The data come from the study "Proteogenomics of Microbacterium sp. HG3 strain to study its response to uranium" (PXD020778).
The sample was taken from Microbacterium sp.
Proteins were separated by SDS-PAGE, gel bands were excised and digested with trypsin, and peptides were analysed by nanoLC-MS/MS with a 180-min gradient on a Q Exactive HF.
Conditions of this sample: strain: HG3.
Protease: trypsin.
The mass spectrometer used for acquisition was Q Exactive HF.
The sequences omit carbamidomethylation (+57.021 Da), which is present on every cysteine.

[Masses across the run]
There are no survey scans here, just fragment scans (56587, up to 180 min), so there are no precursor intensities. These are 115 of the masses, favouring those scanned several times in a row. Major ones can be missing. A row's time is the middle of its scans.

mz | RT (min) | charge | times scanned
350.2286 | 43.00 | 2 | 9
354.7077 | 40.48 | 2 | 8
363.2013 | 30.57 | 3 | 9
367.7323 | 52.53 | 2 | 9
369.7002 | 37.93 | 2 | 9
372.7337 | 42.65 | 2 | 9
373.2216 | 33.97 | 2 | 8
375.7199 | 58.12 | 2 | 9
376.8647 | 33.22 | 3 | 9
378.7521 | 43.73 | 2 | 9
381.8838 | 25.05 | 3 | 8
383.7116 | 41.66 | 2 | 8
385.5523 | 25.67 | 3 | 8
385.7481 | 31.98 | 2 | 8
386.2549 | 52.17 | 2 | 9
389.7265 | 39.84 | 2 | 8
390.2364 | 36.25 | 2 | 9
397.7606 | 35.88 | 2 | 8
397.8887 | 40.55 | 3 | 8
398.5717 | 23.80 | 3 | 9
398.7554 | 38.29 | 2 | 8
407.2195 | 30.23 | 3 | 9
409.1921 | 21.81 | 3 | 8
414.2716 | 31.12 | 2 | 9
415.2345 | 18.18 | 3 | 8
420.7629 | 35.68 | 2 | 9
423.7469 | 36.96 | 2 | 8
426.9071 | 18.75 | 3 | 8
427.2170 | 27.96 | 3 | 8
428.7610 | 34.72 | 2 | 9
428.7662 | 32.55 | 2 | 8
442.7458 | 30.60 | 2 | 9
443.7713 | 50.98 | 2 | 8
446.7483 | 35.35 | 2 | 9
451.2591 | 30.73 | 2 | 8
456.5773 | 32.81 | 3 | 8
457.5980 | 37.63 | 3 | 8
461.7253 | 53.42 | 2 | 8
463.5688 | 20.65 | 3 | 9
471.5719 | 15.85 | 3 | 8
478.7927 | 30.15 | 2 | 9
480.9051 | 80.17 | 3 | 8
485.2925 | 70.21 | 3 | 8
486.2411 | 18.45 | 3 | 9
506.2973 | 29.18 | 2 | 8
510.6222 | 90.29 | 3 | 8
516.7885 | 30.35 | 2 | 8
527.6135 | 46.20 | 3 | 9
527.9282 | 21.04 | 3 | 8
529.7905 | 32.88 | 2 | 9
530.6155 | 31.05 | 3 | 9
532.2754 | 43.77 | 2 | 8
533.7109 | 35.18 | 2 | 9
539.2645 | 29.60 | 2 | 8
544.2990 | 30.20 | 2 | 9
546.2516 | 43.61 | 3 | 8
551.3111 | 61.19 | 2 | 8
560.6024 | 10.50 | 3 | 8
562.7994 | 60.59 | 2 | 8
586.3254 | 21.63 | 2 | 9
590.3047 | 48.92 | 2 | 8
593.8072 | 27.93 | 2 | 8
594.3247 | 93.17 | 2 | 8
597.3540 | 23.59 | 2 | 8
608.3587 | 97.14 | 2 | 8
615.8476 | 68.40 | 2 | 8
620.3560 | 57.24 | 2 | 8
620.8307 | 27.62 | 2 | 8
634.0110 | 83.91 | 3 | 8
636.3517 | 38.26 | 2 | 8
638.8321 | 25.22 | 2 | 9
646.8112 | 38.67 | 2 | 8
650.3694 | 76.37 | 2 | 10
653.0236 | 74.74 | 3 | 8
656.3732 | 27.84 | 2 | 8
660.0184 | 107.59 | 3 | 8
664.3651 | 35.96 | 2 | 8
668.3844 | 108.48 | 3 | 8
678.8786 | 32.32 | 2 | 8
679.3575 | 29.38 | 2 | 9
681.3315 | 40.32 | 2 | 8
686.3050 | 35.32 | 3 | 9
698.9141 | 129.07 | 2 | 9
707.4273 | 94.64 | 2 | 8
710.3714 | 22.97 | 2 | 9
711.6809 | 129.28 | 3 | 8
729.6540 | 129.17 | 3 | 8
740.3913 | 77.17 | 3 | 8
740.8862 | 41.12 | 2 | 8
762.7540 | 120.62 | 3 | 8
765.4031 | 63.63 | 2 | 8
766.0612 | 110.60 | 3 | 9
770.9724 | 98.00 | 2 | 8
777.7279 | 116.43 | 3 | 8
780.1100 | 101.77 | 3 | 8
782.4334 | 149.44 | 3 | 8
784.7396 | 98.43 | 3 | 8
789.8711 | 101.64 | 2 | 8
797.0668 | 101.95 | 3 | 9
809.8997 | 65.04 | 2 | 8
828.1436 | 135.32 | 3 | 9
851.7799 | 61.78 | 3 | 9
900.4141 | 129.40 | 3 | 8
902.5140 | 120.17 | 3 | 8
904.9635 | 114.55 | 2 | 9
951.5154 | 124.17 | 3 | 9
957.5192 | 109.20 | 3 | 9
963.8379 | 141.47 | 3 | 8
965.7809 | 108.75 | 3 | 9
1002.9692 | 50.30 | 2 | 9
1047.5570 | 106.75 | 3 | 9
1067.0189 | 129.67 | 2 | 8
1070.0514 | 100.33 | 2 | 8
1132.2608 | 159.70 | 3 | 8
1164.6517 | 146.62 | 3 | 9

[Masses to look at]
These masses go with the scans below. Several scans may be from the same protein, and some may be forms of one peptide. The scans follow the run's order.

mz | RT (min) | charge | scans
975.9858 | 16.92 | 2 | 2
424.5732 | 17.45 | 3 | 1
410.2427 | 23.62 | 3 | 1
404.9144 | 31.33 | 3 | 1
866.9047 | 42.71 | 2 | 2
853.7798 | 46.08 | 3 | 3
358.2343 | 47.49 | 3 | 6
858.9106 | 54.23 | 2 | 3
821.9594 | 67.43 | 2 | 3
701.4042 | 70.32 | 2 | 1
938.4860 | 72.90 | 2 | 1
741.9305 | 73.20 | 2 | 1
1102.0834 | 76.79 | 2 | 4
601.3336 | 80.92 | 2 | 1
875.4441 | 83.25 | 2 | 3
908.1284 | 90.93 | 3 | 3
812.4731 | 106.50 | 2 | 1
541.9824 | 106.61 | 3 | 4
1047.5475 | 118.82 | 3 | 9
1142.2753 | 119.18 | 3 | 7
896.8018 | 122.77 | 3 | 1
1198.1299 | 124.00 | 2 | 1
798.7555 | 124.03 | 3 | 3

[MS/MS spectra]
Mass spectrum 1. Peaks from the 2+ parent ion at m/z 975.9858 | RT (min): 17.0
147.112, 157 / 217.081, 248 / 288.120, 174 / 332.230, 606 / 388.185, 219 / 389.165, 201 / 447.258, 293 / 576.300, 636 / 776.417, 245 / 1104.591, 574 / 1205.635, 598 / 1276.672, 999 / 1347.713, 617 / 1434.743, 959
Fragment ions:
147.112,y1+ +K
332.230,y3+ +GK
447.258,y4+ +D
576.300,y5+ +E
776.417,y7+ +TV
1104.591,y10+ +SQL
1205.635,y11+ +T
1276.672,y12+ +A
1347.713,y13+ +A
1434.743,y14+ +S
288.120,b3+ +ATD
389.165,b4+ +T
217.081,internal TD
388.185,internal TQSA
Candidates:
1) ATDTQSAATSQLTVEDGKK - 99%

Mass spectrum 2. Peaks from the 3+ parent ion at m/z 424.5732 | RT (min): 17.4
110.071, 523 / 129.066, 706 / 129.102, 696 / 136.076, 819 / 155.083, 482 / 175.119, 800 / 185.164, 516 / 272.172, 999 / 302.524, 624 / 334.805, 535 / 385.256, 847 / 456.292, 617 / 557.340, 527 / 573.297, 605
Fragment ions:
175.119,y1+ +R
272.172,y2+ +P
385.256,y3+ +I
456.292,y4+ +A
557.340,y5+ +T
573.297,b5+
Candidates:
1) LRDTSAATAIPR - 99%

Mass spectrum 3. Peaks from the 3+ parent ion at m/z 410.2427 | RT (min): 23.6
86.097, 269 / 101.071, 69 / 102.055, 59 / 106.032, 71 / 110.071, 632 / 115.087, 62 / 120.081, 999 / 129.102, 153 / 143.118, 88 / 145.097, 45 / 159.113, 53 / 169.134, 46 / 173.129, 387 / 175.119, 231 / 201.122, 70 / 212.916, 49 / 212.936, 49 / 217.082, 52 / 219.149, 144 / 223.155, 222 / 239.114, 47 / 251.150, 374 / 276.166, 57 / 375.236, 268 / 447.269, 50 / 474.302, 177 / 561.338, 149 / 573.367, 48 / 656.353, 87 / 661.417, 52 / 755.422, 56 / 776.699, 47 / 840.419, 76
Fragment ions:
175.119,y1+ +R
276.166,y2+ +T
375.236,y3+ +V
474.302,y4+ +V
573.367,y5+ +V
656.353,b6+
755.422,b7+ +V
86.097,immonium L/I
Candidates:
1) M[Oxidation]LRPAAVVVTR - 90%

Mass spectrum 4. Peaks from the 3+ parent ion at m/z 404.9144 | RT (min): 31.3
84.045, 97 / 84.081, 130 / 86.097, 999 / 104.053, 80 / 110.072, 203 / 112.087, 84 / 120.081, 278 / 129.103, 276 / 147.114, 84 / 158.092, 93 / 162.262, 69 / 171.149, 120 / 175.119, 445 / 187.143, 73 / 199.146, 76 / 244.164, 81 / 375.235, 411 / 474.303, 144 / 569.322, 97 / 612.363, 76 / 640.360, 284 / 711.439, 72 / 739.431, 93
Against scan 3, the neutral mass is about 15.98 Da lighter. The peaks in common include that scan's y1+, y3+ and y4+. Shifted by that mass: that scan's b6+ to 640.360, b7+ to 739.431.
Fragment ions:
175.119,y1+ +R
375.235,y3+ +VT
474.303,y4+ +V
569.322,b5+
640.360,b6+ +A
739.431,b7+ +V
158.092,y1-NH3+
612.363,a6+
171.149,internal VV-CO
199.146,internal VV
86.097,immonium L/I
104.053,immonium M
112.087,immonium R-NH3
Candidates:
1) MLRPAAVVVTR - 99%

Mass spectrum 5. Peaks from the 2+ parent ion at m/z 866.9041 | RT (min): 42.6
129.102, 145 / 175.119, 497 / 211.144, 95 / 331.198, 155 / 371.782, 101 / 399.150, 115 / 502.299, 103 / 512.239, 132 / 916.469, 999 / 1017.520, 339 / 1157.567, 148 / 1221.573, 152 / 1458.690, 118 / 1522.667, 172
Fragment ions:
175.119,y1+ +R
502.299,y4+ +IVD
916.469,y8+
1017.520,y9+ +T
1221.573,y11+ +GM[Oxidation]
1522.667,y14+ +DGE
211.144,b2+ +LP
512.239,b5+ +DGE
399.150,internal PDGE
Candidates:
1) LPDGEGM[Oxidation]TPTSEIVDR - 90%

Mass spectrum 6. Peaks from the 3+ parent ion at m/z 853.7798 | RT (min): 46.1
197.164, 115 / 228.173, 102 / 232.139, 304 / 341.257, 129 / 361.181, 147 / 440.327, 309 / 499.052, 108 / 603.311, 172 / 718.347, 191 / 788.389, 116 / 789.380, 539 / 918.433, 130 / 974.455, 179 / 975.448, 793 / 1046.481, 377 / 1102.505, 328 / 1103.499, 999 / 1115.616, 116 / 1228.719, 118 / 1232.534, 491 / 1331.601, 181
Fragment ions:
232.139,y2+ +GR
361.181,y3+ +E
603.311,y5+ +Q[Deamidated]I
718.347,y6+ +D
789.380,y7+ +A
918.433,y8+ +E
975.448,y9+ +G
1046.481,y10+ +A
1103.499,y11+ +G
1232.534,y12+ +E
1331.601,y13+ +V
228.173,b2+ +KV
341.257,b3+ +I
440.327,b4+ +V
1115.616,b10+
1228.719,b11+ +I
Candidates:
1) KVIVTKDETTIVEGAGEADQ[Deamidated]IEGR - 95%

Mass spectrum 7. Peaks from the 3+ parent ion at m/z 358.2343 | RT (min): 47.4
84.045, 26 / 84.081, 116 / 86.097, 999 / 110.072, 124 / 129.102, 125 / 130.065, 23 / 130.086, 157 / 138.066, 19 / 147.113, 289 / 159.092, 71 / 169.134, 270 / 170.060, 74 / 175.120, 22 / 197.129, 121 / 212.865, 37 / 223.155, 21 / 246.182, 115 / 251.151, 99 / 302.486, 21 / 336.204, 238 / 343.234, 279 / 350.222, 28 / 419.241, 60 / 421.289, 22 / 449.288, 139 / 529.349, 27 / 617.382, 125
Fragment ions:
147.113,y1+ +K
246.182,y2+ +V
343.234,y3+ +P
336.204,b3+ +VVH
449.288,b4+ +L
617.382,b6+ +PA
129.102,y1-H2O+
130.086,y1-NH3+
169.134,internal PV-CO
197.129,internal PV
223.155,internal HL-CO
251.151,internal HL
350.222,internal VHL
419.241,internal HLPA
84.081,immonium K-NH3
86.097,immonium L/I
110.072,immonium H
Candidates:
1) VVHLPAIPVK - 99%

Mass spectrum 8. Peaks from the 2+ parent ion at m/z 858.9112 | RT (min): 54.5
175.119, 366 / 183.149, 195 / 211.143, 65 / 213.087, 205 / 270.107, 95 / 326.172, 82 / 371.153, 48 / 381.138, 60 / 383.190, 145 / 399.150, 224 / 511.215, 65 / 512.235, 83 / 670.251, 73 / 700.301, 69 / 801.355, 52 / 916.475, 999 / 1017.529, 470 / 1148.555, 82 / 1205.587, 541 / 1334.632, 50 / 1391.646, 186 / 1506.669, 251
Compared with scan 5, the neutral mass is about 15.99 Da lighter. The peaks in common include that scan's b2+, b5+, y1+, y8+ and y9+. Moved by the same mass: scan 5's y11+ to 1205.587, y14+ to 1506.669.
Fragment ions:
175.119,y1+ +R
916.475,y8+
1017.529,y9+ +T
1148.555,y10+ +M
1205.587,y11+ +G
1334.632,y12+ +E
1391.646,y13+ +G
1506.669,y14+ +D
211.143,b2+ +LP
326.172,b3+ +D
383.190,b4+ +G
512.235,b5+ +E
700.301,b7+ +GM
801.355,b8+ +T
183.149,a2+
213.087,internal PD
270.107,internal PDG
399.150,internal PDGE
Candidates:
1) LPDGEGMTPTSEIVDR - 99%

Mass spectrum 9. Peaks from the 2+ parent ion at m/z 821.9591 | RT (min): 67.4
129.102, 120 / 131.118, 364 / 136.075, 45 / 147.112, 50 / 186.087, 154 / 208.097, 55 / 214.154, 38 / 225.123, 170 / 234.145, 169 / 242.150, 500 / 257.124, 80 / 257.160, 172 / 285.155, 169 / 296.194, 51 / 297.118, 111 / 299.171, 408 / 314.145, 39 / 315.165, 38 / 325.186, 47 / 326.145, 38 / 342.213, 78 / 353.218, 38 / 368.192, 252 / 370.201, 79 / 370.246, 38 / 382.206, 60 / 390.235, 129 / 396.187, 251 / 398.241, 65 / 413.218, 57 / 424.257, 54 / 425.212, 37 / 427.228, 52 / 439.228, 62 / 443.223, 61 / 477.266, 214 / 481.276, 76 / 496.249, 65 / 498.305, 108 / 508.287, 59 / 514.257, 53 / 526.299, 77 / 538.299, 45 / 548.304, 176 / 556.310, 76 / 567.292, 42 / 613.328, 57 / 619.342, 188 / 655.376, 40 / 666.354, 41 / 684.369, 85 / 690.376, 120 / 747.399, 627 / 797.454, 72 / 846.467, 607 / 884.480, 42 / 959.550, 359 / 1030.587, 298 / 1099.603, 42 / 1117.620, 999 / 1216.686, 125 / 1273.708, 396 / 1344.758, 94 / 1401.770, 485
Fragment ions:
147.112,y1+ +K
234.145,y2+ +S
390.235,y4+ +GV
477.266,y5+ +S
548.304,y6+ +A
619.342,y7+ +A
690.376,y8+ +A
747.399,y9+ +G
846.467,y10+ +V
959.550,y11+ +I
1030.587,y12+ +A
1117.620,y13+ +S
1216.686,y14+ +V
1273.708,y15+ +G
1344.758,y16+ +A
1401.770,y17+ +G
242.150,b2+ +LQ
299.171,b3+ +G
427.228,b5+ +AG
526.299,b6+ +V
613.328,b7+ +S
684.369,b8+ +A
797.454,b9+ +I
129.102,y1-H2O+
1099.603,y13-H2O+
225.123,b2-NH3+
508.287,b6-H2O+
666.354,b8-H2O+
214.154,a2+
498.305,a6+
186.087,internal QG
257.124,internal QGA
285.155,internal GAGV
314.145,internal QGAG
315.165,internal AGVS
Candidates:
1) LQGAGVSAIVGAAASGVSK - 99%

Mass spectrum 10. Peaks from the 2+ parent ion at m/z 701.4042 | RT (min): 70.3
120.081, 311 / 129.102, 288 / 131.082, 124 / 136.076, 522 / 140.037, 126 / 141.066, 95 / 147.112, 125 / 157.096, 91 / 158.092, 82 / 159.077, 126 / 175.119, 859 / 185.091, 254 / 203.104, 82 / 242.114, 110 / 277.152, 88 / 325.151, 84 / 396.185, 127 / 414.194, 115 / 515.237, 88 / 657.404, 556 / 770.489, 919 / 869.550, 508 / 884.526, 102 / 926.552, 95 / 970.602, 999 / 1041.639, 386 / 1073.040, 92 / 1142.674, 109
Fragment ions:
175.119,y1+ +R
657.404,y6+
770.489,y7+ +L
869.550,y8+ +V
970.602,y9+ +T
1041.639,y10+ +A
1142.674,y11+ +T
159.077,b2+ +GT
158.092,y1-NH3+
141.066,b2-H2O+
242.114,b3-H2O+
414.194,b5-H2O+
515.237,b6-H2O+
131.082,a2+
185.091,internal TT-H2O
203.104,internal TT
Candidates:
1) GTTTATVLAQALVR - 99%

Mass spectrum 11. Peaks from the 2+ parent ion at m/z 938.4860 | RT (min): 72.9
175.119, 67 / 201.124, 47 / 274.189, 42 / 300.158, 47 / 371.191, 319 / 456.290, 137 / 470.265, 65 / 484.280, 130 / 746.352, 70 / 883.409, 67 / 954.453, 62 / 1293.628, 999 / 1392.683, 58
Fragment ions:
175.119,y1+ +R
274.189,y2+ +V
746.352,y6+
883.409,y7+ +H
954.453,y8+ +A
1293.628,y11+ +PLE
1392.683,y12+ +V
371.191,b4+
484.280,b5+ +L
300.158,internal AID
Candidates:
1) AAIDLVPLEAHPMDEVR - 99%

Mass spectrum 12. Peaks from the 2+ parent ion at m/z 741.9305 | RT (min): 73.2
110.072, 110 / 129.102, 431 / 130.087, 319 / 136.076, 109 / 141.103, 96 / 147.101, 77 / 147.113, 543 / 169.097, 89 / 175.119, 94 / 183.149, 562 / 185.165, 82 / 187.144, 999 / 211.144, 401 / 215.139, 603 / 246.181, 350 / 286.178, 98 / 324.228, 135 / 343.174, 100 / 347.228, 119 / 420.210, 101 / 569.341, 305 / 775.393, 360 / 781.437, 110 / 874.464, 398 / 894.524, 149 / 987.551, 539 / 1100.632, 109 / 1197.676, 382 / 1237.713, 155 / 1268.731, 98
Fragment ions:
147.113,y1+ +K
420.210,y4+ +SAD
775.393,y8+
874.464,y9+ +V
987.551,y10+ +L
1100.632,y11+ +L
1197.676,y12+ +P
1268.731,y13+ +A
215.139,b2+ +TI
286.178,b3+ +A
129.102,y1-H2O+
130.087,y1-NH3+
187.144,a2+
141.103,internal AP-CO
169.097,internal AP
183.149,internal PL-CO
211.144,internal PL
324.228,internal PLL
Candidates:
1) TIAPLLVNAGISADK - 99%

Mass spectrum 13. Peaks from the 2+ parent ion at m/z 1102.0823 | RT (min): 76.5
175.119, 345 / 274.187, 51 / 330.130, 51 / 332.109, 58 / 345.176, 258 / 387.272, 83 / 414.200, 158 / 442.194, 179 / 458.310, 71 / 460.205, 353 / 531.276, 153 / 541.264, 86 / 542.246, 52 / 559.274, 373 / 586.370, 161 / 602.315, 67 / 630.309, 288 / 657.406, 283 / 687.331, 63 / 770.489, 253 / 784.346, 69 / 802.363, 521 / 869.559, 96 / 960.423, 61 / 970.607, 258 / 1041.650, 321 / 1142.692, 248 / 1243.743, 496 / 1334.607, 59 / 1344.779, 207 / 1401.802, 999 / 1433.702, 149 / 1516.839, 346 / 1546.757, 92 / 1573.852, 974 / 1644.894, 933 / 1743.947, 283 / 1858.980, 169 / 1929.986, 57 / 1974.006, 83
Relative to scan 10, the neutral mass is about 801.36 Da heavier. Shared peaks include that scan's y1+, y6+, y7+, y8+, y9+, y10+ and y11+. Shifted by that mass: scan 10's b2+ to 960.423 (b10+ here).
Fragment ions:
175.119,y1+ +R
274.187,y2+ +V
387.272,y3+ +L
458.310,y4+ +A
586.370,y5+ +Q
657.406,y6+ +A
770.489,y7+ +L
869.559,y8+ +V
970.607,y9+ +T
1041.650,y10+ +A
1142.692,y11+ +T
1243.743,y12+ +T
1344.779,y13+ +T
1401.802,y14+ +G
1516.839,y15+ +D
1573.852,y16+ +G
1644.894,y17+ +A
1743.947,y18+ +V
1858.980,y19+ +D
1974.006,y20+ +D
345.176,b3+ +KTD
460.205,b4+ +D
559.274,b5+ +V
630.309,b6+ +A
687.331,b7+ +G
802.363,b8+ +D
960.423,b10+ +GT
1334.607,b14+
1546.757,b16+ +VL
1929.986,b20+
442.194,b4-H2O+
541.264,b5-H2O+
542.246,b5-NH3+
784.346,b8-H2O+
531.276,a5+
602.315,a6+
330.130,internal DDV
332.109,internal TDD
Candidates:
1) KTDDVAGDGTTTATVLAQALVR - 99%

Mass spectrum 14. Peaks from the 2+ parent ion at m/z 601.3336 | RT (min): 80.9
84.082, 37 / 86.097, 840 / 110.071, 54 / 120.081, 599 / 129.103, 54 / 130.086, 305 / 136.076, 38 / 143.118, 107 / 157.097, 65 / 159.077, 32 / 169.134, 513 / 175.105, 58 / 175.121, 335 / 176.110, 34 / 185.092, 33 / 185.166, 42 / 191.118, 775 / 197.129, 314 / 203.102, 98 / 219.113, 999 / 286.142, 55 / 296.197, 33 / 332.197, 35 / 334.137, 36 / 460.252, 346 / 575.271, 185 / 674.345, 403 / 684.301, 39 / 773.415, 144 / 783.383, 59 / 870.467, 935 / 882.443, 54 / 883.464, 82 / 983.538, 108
Fragment ions:
175.121,y1+ +R
460.252,y4+ +GLD
575.271,y5+ +D
674.345,y6+ +V
773.415,y7+ +V
870.467,y8+ +P
219.113,b2+ +AF
332.197,b3+ +L
191.118,a2+
169.134,internal PV-CO
197.129,internal PV
286.142,internal DGL
296.197,internal PVV
86.097,immonium L/I
120.081,immonium F
Candidates:
1) AFLPVVDGLDR - 99%

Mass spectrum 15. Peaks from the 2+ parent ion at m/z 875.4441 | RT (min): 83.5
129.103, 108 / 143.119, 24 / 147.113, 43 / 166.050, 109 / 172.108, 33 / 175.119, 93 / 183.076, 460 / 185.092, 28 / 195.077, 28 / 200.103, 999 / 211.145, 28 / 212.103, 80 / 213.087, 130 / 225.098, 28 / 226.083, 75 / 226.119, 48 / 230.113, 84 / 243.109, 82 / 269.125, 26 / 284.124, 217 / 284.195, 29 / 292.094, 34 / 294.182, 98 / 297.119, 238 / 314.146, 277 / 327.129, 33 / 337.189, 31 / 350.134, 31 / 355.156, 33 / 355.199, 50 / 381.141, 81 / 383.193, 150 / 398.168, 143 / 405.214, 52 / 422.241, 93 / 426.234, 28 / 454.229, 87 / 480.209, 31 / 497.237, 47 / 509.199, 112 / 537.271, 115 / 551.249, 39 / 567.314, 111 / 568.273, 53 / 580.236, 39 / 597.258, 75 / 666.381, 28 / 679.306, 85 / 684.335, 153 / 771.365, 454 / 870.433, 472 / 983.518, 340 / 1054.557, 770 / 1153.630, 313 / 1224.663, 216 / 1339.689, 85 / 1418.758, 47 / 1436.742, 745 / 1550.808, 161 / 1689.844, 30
Fragment ions:
147.113,y1+ +K
294.182,y2+ +F
422.241,y3+ +Q
537.271,y4+ +D
684.335,y5+ +F
771.365,y6+ +S
870.433,y7+ +V
983.518,y8+ +I
1054.557,y9+ +A
1153.630,y10+ +V
1224.663,y11+ +A
1339.689,y12+ +D
1436.742,y13+ +P
200.103,b2+ +AQ
314.146,b3+ +N
597.258,b6+ +PDA
129.103,y1-H2O+
405.214,y3-NH3+
183.076,b2-NH3+
297.119,b3-NH3+
509.199,b5-NH3+
580.236,b6-NH3+
679.306,b7-NH3+
172.108,a2+
185.092,internal PD-CO
212.103,internal NP
213.087,internal PD
243.109,internal QN
284.124,internal PDA
284.195,internal VAI
327.129,internal NPD
350.134,internal SFD
383.193,internal PDAV
398.168,internal NPDA
454.229,internal PDAVA
567.314,internal PDAVAI
Candidates:
1) AQNPDAVAIVSFDQFK - 99%

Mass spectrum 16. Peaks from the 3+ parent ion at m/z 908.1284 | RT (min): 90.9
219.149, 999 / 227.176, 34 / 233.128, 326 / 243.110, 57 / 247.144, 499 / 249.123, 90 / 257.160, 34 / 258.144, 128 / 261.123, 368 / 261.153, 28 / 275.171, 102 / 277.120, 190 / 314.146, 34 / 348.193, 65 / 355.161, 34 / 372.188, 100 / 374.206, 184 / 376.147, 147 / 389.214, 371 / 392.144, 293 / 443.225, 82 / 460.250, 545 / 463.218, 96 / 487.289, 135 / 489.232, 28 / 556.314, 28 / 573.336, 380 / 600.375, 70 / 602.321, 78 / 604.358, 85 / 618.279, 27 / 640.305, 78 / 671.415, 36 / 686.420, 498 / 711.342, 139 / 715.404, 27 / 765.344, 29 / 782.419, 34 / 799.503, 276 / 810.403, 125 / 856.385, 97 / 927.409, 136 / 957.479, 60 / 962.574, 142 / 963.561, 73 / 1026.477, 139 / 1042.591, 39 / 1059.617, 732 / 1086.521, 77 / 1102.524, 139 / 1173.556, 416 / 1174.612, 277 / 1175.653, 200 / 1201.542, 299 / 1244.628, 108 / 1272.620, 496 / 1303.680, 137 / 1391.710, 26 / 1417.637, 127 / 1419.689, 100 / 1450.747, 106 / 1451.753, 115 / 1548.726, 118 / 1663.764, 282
Fragment ions:
275.171,y2+ +QK
389.214,y3+ +N
460.250,y4+ +A
573.336,y5+ +I
686.420,y6+ +L
799.503,y7+ +I
962.574,y8+ +Y
1059.617,y9+ +P
1303.680,y11+ +ED
1450.747,y12+ +F
247.144,b2+ +FV
348.193,b3+ +T
463.218,b4+ +D
1102.524,b9+
1173.556,b10+ +A
1272.620,b11+ +V
1419.689,b12+ +F
1548.726,b13+ +E
1663.764,b14+ +D
257.160,y2-H2O+
258.144,y2-NH3+
372.188,y3-NH3+
443.225,y4-NH3+
556.314,y5-NH3+
1042.591,y9-NH3+
219.149,a2+
1244.628,a11+
227.176,internal IL
233.128,internal PY-CO
243.110,internal NQ
249.123,internal FE-CO
261.123,internal PY
277.120,internal FE
314.146,internal ANQ
374.206,internal PYI
392.144,internal FED
487.289,internal PYIL
489.232,internal DPYI
600.375,internal PYILI
640.305,internal PERQE
671.415,internal PYILIA
711.342,internal PERQEA
1451.753,y12+ 13C
Candidates:
1) FVTDPERQEAVFEDPYILIANQK - 99%

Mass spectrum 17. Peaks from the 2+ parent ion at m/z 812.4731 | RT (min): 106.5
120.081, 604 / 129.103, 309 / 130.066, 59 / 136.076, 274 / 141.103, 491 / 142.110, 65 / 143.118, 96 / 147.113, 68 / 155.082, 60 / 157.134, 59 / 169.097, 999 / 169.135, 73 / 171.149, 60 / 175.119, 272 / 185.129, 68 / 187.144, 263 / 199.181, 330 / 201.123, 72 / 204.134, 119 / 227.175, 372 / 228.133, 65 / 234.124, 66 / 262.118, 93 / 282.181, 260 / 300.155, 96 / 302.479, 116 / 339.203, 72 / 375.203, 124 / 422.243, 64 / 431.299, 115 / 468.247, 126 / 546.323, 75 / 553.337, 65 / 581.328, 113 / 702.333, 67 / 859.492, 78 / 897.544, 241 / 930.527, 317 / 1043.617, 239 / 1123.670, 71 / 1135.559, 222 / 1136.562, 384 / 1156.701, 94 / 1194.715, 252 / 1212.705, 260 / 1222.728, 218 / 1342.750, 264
Fragment ions:
147.113,y1+ +K
204.134,y2+ +G
431.299,y4+ +KV
546.323,y5+ +D
859.492,y8+ +EAI
930.527,y9+ +A
1043.617,y10+ +I
1156.701,y11+ +L
1342.750,y13+ +GE
169.097,b2+ +PA
282.181,b3+ +I
339.203,b4+ +G
468.247,b5+ +E
581.328,b6+ +L
129.103,y1-H2O+
141.103,a2+
553.337,a6+
300.155,internal IGE
Candidates:
1) PAIGELIAEAIDKVGK - 99%

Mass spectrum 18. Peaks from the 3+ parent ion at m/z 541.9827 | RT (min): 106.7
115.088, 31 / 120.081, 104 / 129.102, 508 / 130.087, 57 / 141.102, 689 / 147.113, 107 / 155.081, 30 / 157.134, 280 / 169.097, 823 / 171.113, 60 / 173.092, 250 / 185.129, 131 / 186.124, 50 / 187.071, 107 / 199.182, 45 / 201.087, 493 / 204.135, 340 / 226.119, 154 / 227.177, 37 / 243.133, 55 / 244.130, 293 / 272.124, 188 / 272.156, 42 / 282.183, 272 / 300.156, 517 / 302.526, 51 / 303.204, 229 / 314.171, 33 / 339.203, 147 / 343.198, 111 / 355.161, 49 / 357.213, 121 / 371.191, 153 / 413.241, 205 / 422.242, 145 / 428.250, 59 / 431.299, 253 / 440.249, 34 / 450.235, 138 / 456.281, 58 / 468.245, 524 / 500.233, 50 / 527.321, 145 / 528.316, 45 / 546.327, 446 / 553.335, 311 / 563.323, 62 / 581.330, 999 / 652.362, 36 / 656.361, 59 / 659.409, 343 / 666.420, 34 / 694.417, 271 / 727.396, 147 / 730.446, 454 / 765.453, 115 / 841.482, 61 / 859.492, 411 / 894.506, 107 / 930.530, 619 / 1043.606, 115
Same neutral mass as scan 17, in a different charge state and at about the same time. The peaks in common include scan 17's b6+, y1+, y2+, y4+, y5+, y8+, y9+ and y10+.
Fragment ions:
147.113,y1+ +K
204.135,y2+ +G
303.204,y3+ +V
431.299,y4+ +K
546.327,y5+ +D
659.409,y6+ +I
730.446,y7+ +A
859.492,y8+ +E
930.530,y9+ +A
1043.606,y10+ +I
169.097,b2+ +PA
282.183,b3+ +I
339.203,b4+ +G
468.245,b5+ +E
581.330,b6+ +L
694.417,b7+ +I
765.453,b8+ +A
894.506,b9+ +E
129.102,y1-H2O+
130.087,y1-NH3+
186.124,y2-H2O+
528.316,y5-H2O+
357.213,y7-NH3++
841.482,y8-H2O+
450.235,b5-H2O+
563.323,b6-H2O+
652.362,b13-H2O++
141.102,a2+
440.249,a5+
553.335,a6+
666.420,a7+
157.134,internal AI-CO
171.113,internal IG
173.092,internal AE-CO
185.129,internal AI
187.071,internal GE
199.182,internal LI-CO
201.087,internal AE
227.177,internal LI
243.133,internal EL
244.130,internal DK
272.124,internal AEA
300.156,internal IGE
314.171,internal IAE
343.198,internal DKV
371.191,internal AIGE
413.241,internal IGEL
428.250,internal AIDK
456.281,internal IDKV
Candidates:
1) PAIGELIAEAIDKVGK - 99%

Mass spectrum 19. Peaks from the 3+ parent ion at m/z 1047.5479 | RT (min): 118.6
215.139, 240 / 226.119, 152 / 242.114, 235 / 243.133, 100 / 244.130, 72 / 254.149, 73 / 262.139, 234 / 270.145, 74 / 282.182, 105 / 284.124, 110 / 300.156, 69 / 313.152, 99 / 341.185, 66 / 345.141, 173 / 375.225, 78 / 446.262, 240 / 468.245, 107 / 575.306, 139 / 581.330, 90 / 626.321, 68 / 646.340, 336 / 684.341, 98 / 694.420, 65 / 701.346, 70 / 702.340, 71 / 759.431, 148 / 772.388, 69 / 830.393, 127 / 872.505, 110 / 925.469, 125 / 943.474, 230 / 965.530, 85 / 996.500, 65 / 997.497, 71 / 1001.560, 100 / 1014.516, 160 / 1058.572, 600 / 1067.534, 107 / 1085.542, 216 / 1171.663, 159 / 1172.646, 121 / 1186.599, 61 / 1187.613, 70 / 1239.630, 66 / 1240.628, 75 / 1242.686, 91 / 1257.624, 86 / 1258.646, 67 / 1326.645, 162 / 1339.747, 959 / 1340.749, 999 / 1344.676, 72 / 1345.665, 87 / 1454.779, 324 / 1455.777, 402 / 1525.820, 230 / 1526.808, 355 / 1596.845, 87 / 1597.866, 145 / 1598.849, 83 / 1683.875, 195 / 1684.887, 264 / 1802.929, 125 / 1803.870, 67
Fragment ions:
262.139,y2+ +DK
375.225,y3+ +I
446.262,y4+ +A
575.306,y5+ +E
646.340,y6+ +A
759.431,y7+ +I
872.505,y8+ +L
1001.560,y9+ +E
1058.572,y10+ +G
1171.663,y11+ +I
1242.686,y12+ +A
1339.747,y13+ +P
1454.779,y14+ +D
1525.820,y15+ +A
1596.845,y16+ +A
1683.875,y17+ +S
243.133,b2+ +EI
702.340,b6+
830.393,b7+ +Q
943.474,b8+ +I
1014.516,b9+ +A
1085.542,b10+ +A
1186.599,b11+ +T
1257.624,b12+ +A
1344.676,b13+ +S
244.130,y2-H2O+
925.469,b8-H2O+
996.500,b9-H2O+
997.497,b9-NH3+
1067.534,b10-H2O+
1239.630,b12-H2O+
1240.628,b12-NH3+
1326.645,b13-H2O+
215.139,a2+
282.182,internal PAI
284.124,internal ADP
300.156,internal IGE
345.141,internal SAAD
468.245,internal PAIGE
581.330,internal PAIGEL
1187.613,b11+ 13C
1340.749,y13+ 13C
1455.777,y14+ 13C
1684.887,y17+ 13C
Candidates:
1) EIDSKEQIAATASISAADPAIGELIAEAIDK - 90%
2) EVESKEQIAATASISAADPAIGELIAEAIDK - 5%

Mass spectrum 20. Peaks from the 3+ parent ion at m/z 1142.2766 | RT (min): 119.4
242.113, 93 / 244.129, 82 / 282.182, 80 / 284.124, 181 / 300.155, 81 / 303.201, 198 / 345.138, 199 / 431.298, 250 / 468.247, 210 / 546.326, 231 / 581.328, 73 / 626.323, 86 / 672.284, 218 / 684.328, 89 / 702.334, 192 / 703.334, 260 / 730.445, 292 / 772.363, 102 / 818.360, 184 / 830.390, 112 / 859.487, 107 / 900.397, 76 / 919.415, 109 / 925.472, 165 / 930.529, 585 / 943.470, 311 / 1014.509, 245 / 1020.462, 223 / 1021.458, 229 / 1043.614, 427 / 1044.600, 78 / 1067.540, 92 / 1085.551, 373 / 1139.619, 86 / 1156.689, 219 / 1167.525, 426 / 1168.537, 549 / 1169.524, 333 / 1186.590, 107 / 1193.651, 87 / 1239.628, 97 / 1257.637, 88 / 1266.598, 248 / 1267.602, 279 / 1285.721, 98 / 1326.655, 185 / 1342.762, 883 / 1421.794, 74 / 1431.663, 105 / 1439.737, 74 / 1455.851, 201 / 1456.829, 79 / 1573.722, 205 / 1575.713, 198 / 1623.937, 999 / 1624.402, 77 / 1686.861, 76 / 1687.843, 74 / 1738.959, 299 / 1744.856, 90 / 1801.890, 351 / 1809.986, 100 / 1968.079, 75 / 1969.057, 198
Relative to scan 19, this peptide measures about 284.19 Da heavier. Shared peaks include that scan's b6+, b7+, b8+, b9+, b10+, b11+ and b12+. Moved by the same mass: scan 19's y2+ to 546.326 (y5+ here), y4+ to 730.445 (y7+ here), y5+ to 859.487 (y8+ here), y6+ to 930.529 (y9+ here), y7+ to 1043.614 (y10+ here).
Fragment ions:
303.201,y3+ +VGK
431.298,y4+ +K
546.326,y5+ +D
730.445,y7+ +AI
859.487,y8+ +E
930.529,y9+ +A
1043.614,y10+ +I
1156.689,y11+ +L
1285.721,y12+ +E
1342.762,y13+ +G
1455.851,y14+ +I
1623.937,y16+ +PA
1738.959,y17+ +D
1809.986,y18+ +A
1968.079,y20+ +SA
702.334,b6+
830.390,b7+ +Q
943.470,b8+ +I
1014.509,b9+ +A
1085.551,b10+ +A
1186.590,b11+ +T
1257.637,b12+ +A
1686.861,b17+
1801.890,b18+ +D
684.328,b6-H2O+
925.472,b8-H2O+
1067.540,b10-H2O+
1239.628,b12-H2O+
1326.655,b13-H2O+
1439.737,b14-H2O+
244.129,internal DK
282.182,internal PAI
284.124,internal ADP
300.155,internal IGE
345.138,internal SAAD
468.247,internal PAIGE
581.328,internal PAIGEL
Candidates:
1) EIDSKEQIAATASISAADPAIGELIAEAIDKVGK - 55%
2) EVESKEQIAATASISAADPAIGELIAEAIDKVGK - 40%

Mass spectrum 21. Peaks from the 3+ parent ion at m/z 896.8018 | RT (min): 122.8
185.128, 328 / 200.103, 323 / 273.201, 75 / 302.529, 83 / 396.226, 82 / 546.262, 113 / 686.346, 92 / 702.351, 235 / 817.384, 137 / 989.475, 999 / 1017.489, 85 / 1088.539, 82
Fragment ions:
989.475,y9+
1088.539,y10+ +V
200.103,b2+ +AQ
686.346,b7+
396.226,b4-H2O+
185.128,internal LA
Candidates:
1) AQLTGSQPLATAFEALVPEMASGEIR at M+1 - 60%

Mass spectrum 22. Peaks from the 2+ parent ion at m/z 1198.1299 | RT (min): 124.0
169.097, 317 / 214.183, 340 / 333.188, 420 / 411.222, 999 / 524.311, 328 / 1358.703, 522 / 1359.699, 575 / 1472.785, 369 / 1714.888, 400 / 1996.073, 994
Fragment ions:
333.188,y3+ +SAR
1359.699,y13+
1472.785,y14+ +I
1714.888,y16+ +EL
1996.073,y19+ +PAI
169.097,internal PA
524.311,internal PAIEL
Candidates:
1) EGGGVPAIELIEN[Deamidated]EDIVAALASAR - 50%

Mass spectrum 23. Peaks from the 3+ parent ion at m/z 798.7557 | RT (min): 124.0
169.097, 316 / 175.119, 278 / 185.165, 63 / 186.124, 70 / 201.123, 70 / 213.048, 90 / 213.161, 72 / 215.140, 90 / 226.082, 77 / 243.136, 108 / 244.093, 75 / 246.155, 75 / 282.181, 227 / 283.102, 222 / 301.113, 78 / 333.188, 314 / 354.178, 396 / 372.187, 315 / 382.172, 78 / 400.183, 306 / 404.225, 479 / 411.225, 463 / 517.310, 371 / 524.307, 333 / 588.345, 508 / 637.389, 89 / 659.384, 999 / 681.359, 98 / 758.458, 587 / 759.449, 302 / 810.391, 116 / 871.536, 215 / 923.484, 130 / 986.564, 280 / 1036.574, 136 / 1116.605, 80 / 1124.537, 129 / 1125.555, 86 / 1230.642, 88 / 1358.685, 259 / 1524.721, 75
Fragment ions:
175.119,y1+ +R
246.155,y2+ +A
333.188,y3+ +S
404.225,y4+ +A
517.310,y5+ +L
588.345,y6+ +A
659.384,y7+ +A
758.458,y8+ +V
871.536,y9+ +I
986.564,y10+ +D
1358.685,y13+ +ENE
244.093,b3+ +EGG
301.113,b4+ +G
400.183,b5+ +V
681.359,b8+ +PAI
810.391,b9+ +E
923.484,b10+ +L
1036.574,b11+ +I
226.082,b3-H2O+
283.102,b4-H2O+
382.172,b5-H2O+
372.187,a5+
169.097,internal PA
185.165,internal IV-CO
213.161,internal IV
215.140,internal IE-CO
243.136,internal IE
282.181,internal PAI
411.225,internal PAIE
524.307,internal PAIEL
637.389,internal PAIELI
Candidates:
1) EGGGVPAIELIENEDIVAALASAR - 99%

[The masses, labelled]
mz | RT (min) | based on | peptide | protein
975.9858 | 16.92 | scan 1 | ATDTQSAATSQLTVEDGKK | -
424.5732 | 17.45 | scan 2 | LRDTSAATAIPR | -
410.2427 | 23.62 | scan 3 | M[Oxidation]LRPAAVVVTR | Protein GrpE (A0A4Y4B639)
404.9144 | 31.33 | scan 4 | MLRPAAVVVTR | Protein GrpE (A0A4Y4B639)
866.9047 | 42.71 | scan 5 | LPDGEGM[Oxidation]TPTSEIVDR | -
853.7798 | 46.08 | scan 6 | KVIVTKDETTIVEGAGEADQ[Deamidated]IEGR | groL
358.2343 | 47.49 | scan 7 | VVHLPAIPVK | -
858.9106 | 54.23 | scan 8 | LPDGEGMTPTSEIVDR | -
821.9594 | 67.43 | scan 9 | LQGAGVSAIVGAAASGVSK | ABC transporter substrate-binding protein (A0AAJ5VCV5)
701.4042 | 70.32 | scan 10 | GTTTATVLAQALVR | groL
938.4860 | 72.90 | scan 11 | AAIDLVPLEAHPMDEVR | -
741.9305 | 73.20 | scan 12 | TIAPLLVNAGISADK | ABC transporter substrate-binding protein (A0AAJ5VCV5)
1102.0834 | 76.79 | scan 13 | KTDDVAGDGTTTATVLAQALVR | groL
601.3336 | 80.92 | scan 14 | AFLPVVDGLDR | Protein GrpE (A0A4Y4B639)
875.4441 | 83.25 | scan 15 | AQNPDAVAIVSFDQFK | ABC transporter substrate-binding protein (A0AAJ5VCV5)
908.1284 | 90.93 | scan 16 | FVTDPERQEAVFEDPYILIANQK | groL
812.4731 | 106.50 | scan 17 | PAIGELIAEAIDKVGK | groL
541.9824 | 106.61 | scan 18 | PAIGELIAEAIDKVGK | groL
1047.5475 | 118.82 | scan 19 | EIDSKEQIAATASISAADPAIGELIAEAIDK | groL
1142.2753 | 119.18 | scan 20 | EIDSKEQIAATASISAADPAIGELIAEAIDKVGK (uncertain) | groL, if the peptide is right
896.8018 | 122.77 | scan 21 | AQLTGSQPLATAFEALVPEMASGEIR at M+1 (uncertain) | -
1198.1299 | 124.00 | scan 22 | EGGGVPAIELIEN[Deamidated]EDIVAALASAR (only a guess) | -
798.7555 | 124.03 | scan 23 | EGGGVPAIELIENEDIVAALASAR | -

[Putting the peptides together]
- Scans 3, 4 and 14: 2 peptides of Protein GrpE (grpE_1, A0A4Y4B639, Microbacterium maritypicum). These scans cover residues 77-87 and 164-174 of its 179 residues.
- Scans 6, 10, 13, 16, 17, 18 and 19: 6 peptides of Chaperonin GroEL (groL, A0ACD4B3T3, Microbacterium maritypicum). These scans cover residues 79-100, 136-169, 202-224 and 320-343 of its 539 residues. Scan 20 may belong here too.
- Scans 9, 12 and 15: 3 peptides of ABC transporter substrate-binding protein (PWF71_04510, A0AAJ5VCV5, Microbacterium maritypicum). These scans cover residues 110-128 and 236-266 of its 418 residues.